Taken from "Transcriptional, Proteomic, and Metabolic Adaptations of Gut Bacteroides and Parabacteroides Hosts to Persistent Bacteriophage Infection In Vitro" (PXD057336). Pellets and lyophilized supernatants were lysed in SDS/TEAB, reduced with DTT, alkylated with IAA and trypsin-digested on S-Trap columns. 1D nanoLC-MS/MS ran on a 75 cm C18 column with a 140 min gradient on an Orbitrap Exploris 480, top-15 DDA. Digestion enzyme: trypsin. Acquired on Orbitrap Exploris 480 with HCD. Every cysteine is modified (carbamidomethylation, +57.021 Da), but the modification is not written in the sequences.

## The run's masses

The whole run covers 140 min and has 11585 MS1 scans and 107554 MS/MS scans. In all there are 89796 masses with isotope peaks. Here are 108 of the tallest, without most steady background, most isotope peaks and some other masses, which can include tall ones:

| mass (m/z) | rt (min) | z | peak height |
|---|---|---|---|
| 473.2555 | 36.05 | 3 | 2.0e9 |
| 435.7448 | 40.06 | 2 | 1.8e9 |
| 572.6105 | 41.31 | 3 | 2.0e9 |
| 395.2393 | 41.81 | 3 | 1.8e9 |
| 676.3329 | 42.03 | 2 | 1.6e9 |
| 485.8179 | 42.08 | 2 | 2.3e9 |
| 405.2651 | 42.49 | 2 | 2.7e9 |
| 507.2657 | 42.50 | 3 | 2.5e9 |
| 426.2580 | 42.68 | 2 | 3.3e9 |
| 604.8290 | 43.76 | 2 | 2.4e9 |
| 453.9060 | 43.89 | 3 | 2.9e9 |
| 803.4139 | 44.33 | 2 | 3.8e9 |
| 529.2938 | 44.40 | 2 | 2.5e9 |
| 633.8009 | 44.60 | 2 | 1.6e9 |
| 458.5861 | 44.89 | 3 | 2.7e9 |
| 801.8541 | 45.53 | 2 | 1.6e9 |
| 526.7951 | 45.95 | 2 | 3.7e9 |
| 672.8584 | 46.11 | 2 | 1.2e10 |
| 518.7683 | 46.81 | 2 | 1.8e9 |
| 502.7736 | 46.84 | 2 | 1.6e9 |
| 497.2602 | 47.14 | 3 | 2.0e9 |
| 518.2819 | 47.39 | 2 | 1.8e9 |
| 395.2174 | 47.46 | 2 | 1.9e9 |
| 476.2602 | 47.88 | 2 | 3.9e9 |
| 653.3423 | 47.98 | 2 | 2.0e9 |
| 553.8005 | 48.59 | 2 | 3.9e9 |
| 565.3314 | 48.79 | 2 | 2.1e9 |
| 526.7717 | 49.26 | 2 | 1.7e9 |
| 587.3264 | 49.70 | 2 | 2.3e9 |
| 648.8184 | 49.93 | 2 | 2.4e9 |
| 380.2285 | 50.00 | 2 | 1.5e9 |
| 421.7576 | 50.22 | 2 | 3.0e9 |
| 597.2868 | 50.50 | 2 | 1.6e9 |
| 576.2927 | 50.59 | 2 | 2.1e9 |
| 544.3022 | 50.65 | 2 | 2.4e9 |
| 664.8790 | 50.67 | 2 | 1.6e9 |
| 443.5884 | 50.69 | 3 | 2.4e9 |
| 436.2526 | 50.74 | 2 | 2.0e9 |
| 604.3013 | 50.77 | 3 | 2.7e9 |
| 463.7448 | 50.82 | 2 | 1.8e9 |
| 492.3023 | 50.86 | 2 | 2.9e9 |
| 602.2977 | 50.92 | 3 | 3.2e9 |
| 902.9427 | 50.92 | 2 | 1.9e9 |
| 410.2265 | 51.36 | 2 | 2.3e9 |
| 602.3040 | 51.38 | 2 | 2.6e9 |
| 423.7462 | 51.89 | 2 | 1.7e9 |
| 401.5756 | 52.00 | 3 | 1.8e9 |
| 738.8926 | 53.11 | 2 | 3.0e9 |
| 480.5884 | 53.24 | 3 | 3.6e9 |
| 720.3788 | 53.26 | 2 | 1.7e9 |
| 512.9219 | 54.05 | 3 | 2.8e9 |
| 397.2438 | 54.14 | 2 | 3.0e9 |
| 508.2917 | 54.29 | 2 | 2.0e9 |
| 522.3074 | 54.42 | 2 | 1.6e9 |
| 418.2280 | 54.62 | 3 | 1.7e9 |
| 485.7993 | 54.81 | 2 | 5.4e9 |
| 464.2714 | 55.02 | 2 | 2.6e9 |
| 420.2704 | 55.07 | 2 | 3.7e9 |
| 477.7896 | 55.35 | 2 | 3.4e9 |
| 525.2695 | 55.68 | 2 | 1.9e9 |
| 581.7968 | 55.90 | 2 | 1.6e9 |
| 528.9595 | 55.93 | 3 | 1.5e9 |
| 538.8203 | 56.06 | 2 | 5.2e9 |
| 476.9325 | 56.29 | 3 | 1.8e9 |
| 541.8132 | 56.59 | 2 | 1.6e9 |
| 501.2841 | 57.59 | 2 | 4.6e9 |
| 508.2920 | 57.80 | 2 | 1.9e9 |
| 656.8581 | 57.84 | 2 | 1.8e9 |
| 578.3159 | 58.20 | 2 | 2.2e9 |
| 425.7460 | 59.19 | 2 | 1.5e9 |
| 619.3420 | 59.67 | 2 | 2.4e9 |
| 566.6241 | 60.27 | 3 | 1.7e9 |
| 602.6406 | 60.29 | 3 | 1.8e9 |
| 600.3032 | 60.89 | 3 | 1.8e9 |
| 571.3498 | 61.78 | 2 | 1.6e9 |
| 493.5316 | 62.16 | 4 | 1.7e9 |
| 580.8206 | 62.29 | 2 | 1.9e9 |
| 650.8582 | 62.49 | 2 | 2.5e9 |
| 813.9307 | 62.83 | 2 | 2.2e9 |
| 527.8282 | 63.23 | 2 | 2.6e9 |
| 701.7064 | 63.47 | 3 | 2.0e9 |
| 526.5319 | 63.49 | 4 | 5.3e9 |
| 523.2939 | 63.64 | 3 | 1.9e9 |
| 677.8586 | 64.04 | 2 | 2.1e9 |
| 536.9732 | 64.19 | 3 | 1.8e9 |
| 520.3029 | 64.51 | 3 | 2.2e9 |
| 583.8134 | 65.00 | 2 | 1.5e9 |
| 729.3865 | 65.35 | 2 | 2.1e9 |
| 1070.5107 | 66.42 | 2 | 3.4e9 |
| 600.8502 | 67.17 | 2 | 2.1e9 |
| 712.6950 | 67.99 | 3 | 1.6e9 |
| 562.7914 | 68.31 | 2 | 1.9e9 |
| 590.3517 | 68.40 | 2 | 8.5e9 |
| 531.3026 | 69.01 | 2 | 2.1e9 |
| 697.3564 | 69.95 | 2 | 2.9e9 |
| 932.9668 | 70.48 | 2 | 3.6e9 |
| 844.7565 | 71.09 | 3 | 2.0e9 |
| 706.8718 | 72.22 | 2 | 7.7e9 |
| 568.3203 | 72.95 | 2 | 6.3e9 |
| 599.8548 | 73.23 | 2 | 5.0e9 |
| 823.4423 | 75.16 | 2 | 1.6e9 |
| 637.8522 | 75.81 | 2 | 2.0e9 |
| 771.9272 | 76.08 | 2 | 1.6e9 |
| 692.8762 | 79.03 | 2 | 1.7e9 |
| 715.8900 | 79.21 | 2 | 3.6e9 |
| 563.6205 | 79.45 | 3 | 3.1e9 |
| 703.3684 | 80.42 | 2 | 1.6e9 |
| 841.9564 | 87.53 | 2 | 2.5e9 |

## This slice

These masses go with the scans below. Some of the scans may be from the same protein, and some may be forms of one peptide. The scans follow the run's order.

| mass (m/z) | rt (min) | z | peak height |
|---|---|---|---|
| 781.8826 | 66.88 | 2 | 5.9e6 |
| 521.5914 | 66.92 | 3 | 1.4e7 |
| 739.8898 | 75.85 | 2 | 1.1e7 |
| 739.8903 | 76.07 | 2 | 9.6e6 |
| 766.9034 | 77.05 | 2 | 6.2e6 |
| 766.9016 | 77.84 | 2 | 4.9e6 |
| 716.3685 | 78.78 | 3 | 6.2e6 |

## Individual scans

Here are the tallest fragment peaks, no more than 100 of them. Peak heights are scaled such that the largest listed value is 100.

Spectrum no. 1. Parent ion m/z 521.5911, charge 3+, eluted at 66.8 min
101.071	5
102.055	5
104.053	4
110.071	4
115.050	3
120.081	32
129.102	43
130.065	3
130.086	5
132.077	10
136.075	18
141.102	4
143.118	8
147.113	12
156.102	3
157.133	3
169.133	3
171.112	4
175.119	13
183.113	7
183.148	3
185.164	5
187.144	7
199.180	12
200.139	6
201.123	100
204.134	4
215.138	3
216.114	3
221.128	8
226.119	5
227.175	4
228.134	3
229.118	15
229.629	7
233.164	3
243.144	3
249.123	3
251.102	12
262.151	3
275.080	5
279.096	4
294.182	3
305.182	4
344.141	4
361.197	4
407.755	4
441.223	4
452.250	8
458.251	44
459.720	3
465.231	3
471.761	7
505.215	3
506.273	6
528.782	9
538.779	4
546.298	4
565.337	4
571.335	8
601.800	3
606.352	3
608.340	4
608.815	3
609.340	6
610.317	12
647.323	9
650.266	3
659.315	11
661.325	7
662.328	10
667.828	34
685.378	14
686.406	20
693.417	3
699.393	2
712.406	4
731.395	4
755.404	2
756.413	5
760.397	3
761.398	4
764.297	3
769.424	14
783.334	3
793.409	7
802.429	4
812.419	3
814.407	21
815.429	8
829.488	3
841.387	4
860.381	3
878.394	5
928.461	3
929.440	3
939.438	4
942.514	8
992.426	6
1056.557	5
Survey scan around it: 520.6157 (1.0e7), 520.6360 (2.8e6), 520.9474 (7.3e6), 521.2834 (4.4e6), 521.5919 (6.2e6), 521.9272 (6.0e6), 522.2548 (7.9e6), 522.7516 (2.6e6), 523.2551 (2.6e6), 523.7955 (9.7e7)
Candidate sequences:
  DLDYNKENLPWR, probability 99%
Peak annotations:
ion	m/z
y1	175.119
y2	361.197
y3	458.251
y3^2	229.629
y4	571.335
y5	685.378
y7	942.514
y7^2	471.761
y8	1056.557
y8^2	528.782
y9^2	610.317
y10^2	667.828
b2	229.118
b3	344.141
b7	878.394
b8	992.426
y3-NH3	441.223
y10-NH3^2	659.315
b7-H2O	860.381
a2	201.123
int NL-CO	200.139
int NL	228.134
int NK	243.144
int DY-CO	251.102
int DY	279.096
immonium E	102.055
immonium Y	136.075
Probably mixed in: NCGFIFTGK/2 at m/z 522.25, with y1 147.113, y2 204.134, b2 275.080, y3 305.182, y4 452.250, y5 565.337, y6 712.406, y7 769.424

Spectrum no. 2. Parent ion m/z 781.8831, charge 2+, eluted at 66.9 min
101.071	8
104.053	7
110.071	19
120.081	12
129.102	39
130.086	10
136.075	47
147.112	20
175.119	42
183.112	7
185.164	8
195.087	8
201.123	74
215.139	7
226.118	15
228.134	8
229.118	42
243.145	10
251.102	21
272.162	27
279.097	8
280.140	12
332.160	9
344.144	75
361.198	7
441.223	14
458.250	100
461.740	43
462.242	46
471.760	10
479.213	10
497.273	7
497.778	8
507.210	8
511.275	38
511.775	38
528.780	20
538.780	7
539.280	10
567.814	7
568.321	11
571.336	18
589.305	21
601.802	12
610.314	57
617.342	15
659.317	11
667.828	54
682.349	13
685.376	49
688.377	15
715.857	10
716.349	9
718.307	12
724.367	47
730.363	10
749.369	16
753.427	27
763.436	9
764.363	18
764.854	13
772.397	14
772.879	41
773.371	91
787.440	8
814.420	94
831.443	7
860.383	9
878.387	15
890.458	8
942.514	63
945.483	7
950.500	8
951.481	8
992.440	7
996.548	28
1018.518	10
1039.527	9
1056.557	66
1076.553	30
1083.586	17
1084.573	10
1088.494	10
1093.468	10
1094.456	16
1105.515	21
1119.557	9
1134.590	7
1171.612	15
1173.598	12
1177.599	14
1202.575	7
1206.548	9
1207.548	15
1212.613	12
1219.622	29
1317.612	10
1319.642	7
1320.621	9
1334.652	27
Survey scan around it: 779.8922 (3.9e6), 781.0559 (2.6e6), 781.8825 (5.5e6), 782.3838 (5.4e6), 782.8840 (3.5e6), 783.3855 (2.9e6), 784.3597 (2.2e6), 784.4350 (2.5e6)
Same neutral mass as scan 1, in a different charge state and at about the same time. Recurring here: that scan's y4, y5, y7, y7^2, y8, y8^2, y9^2 and y10^2.
Candidate sequences:
  DLDYNKENLPWR, probability 99%
Peak annotations:
ion	m/z
y1	175.119
y2	361.198
y3	458.250
y4	571.336
y5	685.376
y6	814.420
y7	942.514
y7^2	471.760
y8	1056.557
y8^2	528.780
y9	1219.622
y9^2	610.314
y10	1334.652
y10^2	667.828
y11^2	724.367
b2	229.118
b3	344.144
b4	507.210
b7	878.387
b9	1105.515
b10	1202.575
y3-NH3	441.223
y8-NH3	1039.527
y9-NH3^2	601.802
y10-NH3	1317.612
y10-NH3^2	659.317
y11-NH3^2	715.857
b7-H2O	860.383
b9-NH3	1088.494
a2	201.123
a4	479.213
p-H2O^2	772.879
p-NH3^2	773.371
int NL	228.134
int NK	243.145
int DY-CO	251.102
int DY	279.097
immonium Y	136.075

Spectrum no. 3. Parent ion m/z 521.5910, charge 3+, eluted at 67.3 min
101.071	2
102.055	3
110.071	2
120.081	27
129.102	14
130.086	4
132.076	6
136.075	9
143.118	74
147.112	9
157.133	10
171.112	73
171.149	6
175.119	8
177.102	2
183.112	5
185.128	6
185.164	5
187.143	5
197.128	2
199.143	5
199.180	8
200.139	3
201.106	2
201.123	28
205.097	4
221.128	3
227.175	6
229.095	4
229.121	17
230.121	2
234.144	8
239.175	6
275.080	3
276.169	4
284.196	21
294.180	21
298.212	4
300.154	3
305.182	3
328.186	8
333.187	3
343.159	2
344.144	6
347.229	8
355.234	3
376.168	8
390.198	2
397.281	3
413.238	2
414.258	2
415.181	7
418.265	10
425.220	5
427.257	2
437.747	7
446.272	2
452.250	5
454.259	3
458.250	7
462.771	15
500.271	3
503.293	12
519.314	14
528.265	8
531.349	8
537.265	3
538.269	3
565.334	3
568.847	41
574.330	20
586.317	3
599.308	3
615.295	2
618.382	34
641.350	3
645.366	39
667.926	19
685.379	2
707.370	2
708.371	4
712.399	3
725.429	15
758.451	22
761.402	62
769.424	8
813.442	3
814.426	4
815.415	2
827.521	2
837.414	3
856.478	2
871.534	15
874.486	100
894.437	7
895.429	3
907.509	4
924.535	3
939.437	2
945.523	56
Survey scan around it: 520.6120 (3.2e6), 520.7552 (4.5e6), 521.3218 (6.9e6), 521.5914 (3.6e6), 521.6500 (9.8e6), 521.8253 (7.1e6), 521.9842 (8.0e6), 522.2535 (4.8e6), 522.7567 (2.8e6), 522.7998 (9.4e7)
The same precursor as scan 1 and at about the same time. Recurring here: that scan's b2, b3, y1, y3 and y5.
Candidate sequences:
  DLDYNKENLPWR, probability 90%
Peak annotations:
ion	m/z
y1	175.119
y3	458.250
y5	685.379
y6	814.426
b2	229.121
b3	344.144
a2	201.123
immonium E	102.055
immonium Y	136.075
Probably mixed in: NCGFIFTGK/2 at m/z 522.25, with y1 147.112, b2 275.080, y3 305.182, y4 452.250, y5 565.334, y6 712.399, y7 769.424

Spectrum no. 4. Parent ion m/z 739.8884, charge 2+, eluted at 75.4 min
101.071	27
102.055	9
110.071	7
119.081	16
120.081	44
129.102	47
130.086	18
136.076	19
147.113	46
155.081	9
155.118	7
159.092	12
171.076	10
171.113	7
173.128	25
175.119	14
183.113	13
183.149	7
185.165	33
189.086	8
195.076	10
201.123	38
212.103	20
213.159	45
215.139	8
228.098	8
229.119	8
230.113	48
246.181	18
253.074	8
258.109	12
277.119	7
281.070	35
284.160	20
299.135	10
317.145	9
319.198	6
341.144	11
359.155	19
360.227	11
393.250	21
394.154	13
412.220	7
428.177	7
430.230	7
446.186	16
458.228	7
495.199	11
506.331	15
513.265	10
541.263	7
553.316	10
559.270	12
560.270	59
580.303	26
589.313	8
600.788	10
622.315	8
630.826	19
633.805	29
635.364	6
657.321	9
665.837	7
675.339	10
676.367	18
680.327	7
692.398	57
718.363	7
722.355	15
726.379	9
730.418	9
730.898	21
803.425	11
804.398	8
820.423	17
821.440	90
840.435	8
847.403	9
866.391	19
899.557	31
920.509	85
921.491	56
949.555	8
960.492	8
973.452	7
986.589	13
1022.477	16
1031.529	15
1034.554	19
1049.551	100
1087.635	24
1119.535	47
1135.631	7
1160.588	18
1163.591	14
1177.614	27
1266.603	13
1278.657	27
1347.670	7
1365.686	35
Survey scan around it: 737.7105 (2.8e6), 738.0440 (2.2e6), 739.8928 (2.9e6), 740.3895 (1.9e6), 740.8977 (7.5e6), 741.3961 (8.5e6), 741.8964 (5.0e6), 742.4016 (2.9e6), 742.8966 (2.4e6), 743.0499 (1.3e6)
Candidate sequences:
  ISTQEVEGELFVK, probability 99%
Peak annotations:
ion	m/z
y1	147.113
y2	246.181
y3	393.250
y4	506.331
y6	692.398
y7	821.440
y8	920.509
y9	1049.551
y10	1177.614
y10^2	589.313
y11	1278.657
y12	1365.686
b2	201.123
b4	430.230
b5	559.270
b9	973.452
y1-H2O	129.102
y1-NH3	130.086
y7-H2O	803.425
y9-H2O	1031.529
y10-NH3	1160.588
y10-H2O^2	580.303
y11-H2O^2	630.826
y12-H2O	1347.670
b2-H2O	183.113
b3-H2O	284.160
b4-H2O	412.220
b5-H2O	541.263
a2	173.128
int ST-H2O	171.076
int ST	189.086
int TQ-H2O	212.103
int EV	229.119
int TQ	230.113
int QE	258.109
int TQE-H2O	341.144
int TQE	359.155
int TQEV	458.228
immonium Q	101.071
immonium E	102.055
immonium F	120.081
Probably mixed in: GSTAELTSELMGGVK/2 at m/z 740.37, with b4 317.145, y4 360.227, b5 446.186, y8 820.423, y10 1034.554, y11 1163.591

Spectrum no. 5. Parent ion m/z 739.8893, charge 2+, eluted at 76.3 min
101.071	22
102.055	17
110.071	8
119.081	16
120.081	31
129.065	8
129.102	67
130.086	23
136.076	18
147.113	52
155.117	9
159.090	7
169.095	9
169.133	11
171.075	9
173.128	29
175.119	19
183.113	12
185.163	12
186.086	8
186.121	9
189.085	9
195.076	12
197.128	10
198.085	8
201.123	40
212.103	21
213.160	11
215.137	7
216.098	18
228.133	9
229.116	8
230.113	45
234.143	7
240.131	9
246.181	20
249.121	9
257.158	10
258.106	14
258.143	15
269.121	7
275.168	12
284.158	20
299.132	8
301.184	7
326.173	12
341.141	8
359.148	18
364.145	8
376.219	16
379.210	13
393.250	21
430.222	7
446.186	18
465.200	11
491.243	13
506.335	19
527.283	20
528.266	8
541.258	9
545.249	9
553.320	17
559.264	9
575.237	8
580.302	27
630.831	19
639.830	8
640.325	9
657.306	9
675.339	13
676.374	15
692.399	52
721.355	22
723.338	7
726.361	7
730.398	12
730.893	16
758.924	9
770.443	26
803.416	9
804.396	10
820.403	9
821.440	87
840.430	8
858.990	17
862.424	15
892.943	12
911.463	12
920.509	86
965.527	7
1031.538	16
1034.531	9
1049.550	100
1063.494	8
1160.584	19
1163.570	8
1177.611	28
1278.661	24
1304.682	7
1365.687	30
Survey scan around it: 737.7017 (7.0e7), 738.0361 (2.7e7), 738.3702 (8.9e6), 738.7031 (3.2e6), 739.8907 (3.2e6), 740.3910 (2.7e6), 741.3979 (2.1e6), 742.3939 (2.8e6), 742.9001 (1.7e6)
Same precursor as scan 4. Recurring here: scan 4's y4, y6, y7, y8, y9, y10, y11 and y12.
Candidate sequences:
  ISTQEVEGELFVK, probability 99%
Peak annotations:
ion	m/z
y1	147.113
y2	246.181
y3	393.250
y4	506.335
y6	692.399
y7	821.440
y8	920.509
y9	1049.550
y10	1177.611
y11	1278.661
y11^2	639.830
y12	1365.687
b2	201.123
y1-H2O	129.102
y1-NH3	130.086
y3-NH3	376.219
y9-H2O	1031.538
y10-NH3	1160.584
y10-H2O^2	580.302
y11-H2O^2	630.831
b2-H2O	183.113
b3-H2O	284.158
b5-H2O	541.258
b6-H2O	640.325
a2	173.128
p-H2O^2	730.893
int ST-H2O	171.075
int ST	189.085
int TQ-H2O	212.103
int EV	229.116
int TQ	230.113
int QE	258.106
int STQE	446.186
immonium Q	101.071
immonium E	102.055
immonium F	120.081

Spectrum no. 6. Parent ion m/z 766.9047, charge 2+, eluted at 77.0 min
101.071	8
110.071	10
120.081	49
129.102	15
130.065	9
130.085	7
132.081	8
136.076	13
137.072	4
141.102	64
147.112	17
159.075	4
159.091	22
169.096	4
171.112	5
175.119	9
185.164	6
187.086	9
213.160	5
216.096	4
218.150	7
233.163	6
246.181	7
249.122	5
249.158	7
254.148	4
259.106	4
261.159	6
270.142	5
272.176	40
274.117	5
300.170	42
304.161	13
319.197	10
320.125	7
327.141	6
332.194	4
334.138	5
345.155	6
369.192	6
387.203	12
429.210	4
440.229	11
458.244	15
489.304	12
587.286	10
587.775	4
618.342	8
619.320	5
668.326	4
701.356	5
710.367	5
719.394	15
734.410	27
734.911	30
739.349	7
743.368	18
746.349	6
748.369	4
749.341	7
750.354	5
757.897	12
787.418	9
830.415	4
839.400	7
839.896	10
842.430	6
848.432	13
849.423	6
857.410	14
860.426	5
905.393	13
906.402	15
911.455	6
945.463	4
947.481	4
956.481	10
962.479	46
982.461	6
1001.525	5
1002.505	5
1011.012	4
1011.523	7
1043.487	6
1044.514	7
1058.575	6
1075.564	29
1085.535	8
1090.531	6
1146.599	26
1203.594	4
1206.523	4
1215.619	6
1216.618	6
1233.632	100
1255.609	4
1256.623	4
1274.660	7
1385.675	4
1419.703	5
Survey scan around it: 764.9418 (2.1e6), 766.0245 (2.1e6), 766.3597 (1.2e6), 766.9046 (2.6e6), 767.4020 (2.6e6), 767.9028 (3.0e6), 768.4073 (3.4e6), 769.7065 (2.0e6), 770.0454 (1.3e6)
Candidate sequences:
  IWSALNETEGLTAK, probability 99%
Peak annotations:
ion	m/z
y1	147.112
y2	218.150
y3	319.197
y5	489.304
y6	618.342
y7	719.394
y8	848.432
y9	962.479
y10	1075.564
y11	1146.599
y12	1233.632
y13	1419.703
b2	300.170
b3	387.203
b4	458.244
y1-H2O	129.102
y1-NH3	130.085
y12-H2O	1215.619
y13-H2O^2	701.356
b3-H2O	369.192
b4-H2O	440.229
a2	272.176
p-H2O^2	757.897
int SA	159.075
int GL	171.112
int WS	274.117
int WSA	345.155
immonium W	159.091
y12-H2O isotope	1216.618

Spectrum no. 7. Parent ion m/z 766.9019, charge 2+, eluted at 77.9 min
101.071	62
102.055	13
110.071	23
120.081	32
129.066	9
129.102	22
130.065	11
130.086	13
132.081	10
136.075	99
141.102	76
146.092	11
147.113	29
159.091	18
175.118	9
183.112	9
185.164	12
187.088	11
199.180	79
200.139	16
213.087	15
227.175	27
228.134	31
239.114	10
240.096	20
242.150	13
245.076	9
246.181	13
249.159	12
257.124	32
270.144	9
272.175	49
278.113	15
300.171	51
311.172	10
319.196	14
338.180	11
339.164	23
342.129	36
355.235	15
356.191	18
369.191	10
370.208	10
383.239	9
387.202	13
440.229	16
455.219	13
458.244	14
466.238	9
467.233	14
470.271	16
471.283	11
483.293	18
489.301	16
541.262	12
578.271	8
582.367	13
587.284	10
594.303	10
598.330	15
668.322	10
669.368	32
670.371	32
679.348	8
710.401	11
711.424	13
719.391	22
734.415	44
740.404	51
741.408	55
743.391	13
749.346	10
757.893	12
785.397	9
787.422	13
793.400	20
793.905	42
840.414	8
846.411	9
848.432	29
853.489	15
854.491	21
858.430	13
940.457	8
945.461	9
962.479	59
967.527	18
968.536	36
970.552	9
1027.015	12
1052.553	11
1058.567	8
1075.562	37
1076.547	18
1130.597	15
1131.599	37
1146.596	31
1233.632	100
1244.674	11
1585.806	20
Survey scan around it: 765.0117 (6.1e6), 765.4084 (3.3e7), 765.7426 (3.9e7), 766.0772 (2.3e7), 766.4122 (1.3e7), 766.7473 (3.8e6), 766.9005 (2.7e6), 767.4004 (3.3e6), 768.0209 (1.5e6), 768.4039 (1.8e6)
The same precursor as scan 6. Shared peaks include that scan's y3, y5, y7, y8, y9, y10, y11 and y12.
Candidate sequences:
  IWSALNETEGLTAK, probability 99%
Peak annotations:
ion	m/z
y1	147.113
y3	319.196
y5	489.301
y7	719.391
y8	848.432
y9	962.479
y10	1075.562
y11	1146.596
y12	1233.632
b2	300.171
b3	387.202
b4	458.244
y1-H2O	129.102
y1-NH3	130.086
y2-H2O	200.139
y9-NH3	945.461
b3-H2O	369.191
b4-H2O	440.229
a2	272.175
p-H2O^2	757.893
immonium E	102.055
immonium W	159.091
Probably mixed in: IIQQVQPDEIYNLAAQSHVK/3 at m/z 765.41, with b2 227.175, y2 246.181, b3 355.235, y3 383.239, y4 470.271, b4 483.293, y5 598.330, y6 669.368, y7 740.404, y8 853.489, y9 967.527, y10 1130.597

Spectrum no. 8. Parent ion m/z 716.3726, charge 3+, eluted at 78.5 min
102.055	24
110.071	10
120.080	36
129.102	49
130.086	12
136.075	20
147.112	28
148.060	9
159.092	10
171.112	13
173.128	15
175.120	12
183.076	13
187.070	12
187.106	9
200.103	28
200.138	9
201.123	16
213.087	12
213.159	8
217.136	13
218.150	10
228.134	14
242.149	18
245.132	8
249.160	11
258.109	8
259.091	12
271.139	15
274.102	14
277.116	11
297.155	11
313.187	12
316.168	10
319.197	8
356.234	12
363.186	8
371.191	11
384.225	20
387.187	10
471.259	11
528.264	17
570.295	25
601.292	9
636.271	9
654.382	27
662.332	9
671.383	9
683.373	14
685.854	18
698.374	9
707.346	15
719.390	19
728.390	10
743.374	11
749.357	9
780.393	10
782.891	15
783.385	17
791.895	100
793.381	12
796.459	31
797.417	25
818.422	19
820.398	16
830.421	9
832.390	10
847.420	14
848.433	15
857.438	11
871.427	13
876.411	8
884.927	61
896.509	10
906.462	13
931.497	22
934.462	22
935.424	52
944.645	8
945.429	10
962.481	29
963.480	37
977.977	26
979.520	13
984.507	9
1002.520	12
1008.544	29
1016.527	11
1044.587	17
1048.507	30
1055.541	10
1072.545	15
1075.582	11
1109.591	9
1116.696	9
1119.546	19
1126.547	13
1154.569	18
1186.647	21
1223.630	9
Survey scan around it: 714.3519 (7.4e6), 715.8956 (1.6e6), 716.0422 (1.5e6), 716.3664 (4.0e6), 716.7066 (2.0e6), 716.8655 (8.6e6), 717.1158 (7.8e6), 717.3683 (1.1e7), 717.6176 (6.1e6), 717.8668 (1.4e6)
Compared with scan 6, the neutral mass is about 614.30 Da heavier. Shared peaks include that scan's y1, y2, y3, y7, y8, y9 and y10. Shifted by that mass: that scan's b4 to 1072.545 (b11 here).
Candidate sequences:
  AGETAGKIWSALNETEGLTAK, probability 90%
Peak annotations:
ion	m/z
y1	147.112
y2	218.150
y3	319.197
y7	719.390
y8	848.433
y9	962.481
y10	1075.582
b3	258.109
b8	728.390
b11	1072.545
y1-H2O	129.102
y1-NH3	130.086
y2-H2O	200.138
y2-NH3	201.123
y8-H2O	830.421
b11-NH3^2	528.264
immonium E	102.055
immonium W	159.092
Probably mixed in: LGAAAIDAIM[+15.9949]EGQR/2 at m/z 716.36, with b2 171.112, y1 175.120, b3 242.149, b4 313.187, b5 384.225, b8 683.373, y6 749.357, b9 796.459, y7 820.398, y8 935.424, y9 1048.507, y10 1119.546

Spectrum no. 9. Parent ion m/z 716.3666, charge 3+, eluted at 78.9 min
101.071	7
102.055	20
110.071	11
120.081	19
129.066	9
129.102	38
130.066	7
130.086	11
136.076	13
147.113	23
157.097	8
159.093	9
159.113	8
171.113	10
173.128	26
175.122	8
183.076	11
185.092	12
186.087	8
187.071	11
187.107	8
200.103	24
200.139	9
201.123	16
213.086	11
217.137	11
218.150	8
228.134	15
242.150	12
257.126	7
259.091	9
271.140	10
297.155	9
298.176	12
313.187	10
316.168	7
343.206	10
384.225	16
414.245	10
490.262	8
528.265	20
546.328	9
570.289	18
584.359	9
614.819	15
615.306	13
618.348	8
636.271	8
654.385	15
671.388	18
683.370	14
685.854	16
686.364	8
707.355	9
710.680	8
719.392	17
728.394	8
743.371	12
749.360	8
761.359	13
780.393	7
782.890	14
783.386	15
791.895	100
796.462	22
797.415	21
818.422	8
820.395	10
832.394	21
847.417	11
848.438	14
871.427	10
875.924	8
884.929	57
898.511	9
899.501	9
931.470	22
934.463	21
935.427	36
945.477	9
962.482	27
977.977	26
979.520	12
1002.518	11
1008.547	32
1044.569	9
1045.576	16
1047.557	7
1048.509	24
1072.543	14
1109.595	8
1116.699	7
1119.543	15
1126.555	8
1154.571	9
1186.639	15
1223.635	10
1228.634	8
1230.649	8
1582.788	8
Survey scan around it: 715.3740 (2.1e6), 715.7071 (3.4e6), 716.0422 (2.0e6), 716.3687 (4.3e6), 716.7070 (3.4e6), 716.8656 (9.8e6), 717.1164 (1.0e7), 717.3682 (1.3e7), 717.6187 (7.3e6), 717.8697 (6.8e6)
The same precursor as scan 8 and at about the same time. Shared peaks include that scan's b8, b11, y1, y2, y7, y8 and y9.
Candidate sequences:
  AGETAGKIWSALNETEGLTAK, probability 90%
Peak annotations:
ion	m/z
y1	147.113
y2	218.150
y6	618.348
y7	719.392
y8	848.438
y9	962.482
b2	129.066
b7	615.306
b8	728.394
b11	1072.543
y1-H2O	129.102
y1-NH3	130.086
y2-H2O	200.139
y2-NH3	201.123
b11-NH3^2	528.265
a2	101.071
immonium E	102.055
immonium W	159.093
Probably mixed in: AQGVDVINLSVGEPDFNTPDHIKEAAK/4 at m/z 716.87, with b2 200.103, b3 257.126, y5 546.328, b6 570.289, b7 683.370, b8 797.415, y9 1008.547, y10 1109.595, y11 1223.635, y14 1582.788

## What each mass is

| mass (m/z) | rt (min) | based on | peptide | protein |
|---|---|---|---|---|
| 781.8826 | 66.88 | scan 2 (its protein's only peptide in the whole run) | DLDYNKENLPWR | 1,5-anhydro-D-fructose reductase (A0A6N2XE83) (rests on one peptide) |
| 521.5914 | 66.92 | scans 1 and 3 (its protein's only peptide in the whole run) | DLDYNKENLPWR | 1,5-anhydro-D-fructose reductase (A0A6N2XE83) (rests on one peptide) |
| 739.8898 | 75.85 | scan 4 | ISTQEVEGELFVK | Winged helix-turn-helix domain-containing protein (A0A139LVP2) |
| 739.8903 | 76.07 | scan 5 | ISTQEVEGELFVK | Winged helix-turn-helix domain-containing protein (A0A139LVP2) |
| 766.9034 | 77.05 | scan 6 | IWSALNETEGLTAK | Winged helix-turn-helix domain-containing protein (A0A139LVP2) |
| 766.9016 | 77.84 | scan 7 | IWSALNETEGLTAK | Winged helix-turn-helix domain-containing protein (A0A139LVP2) |
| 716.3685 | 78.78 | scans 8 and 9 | AGETAGKIWSALNETEGLTAK | Winged helix-turn-helix domain-containing protein (A0A139LVP2) |

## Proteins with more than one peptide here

- Scans 4, 5, 6, 7, 8 and 9: 3 peptides of Winged helix-turn-helix domain-containing protein (DW712_20690, A0A139LVP2, Bacteroides intestinalis). These scans cover residues 6-26 and 52-64 of its 66 residues.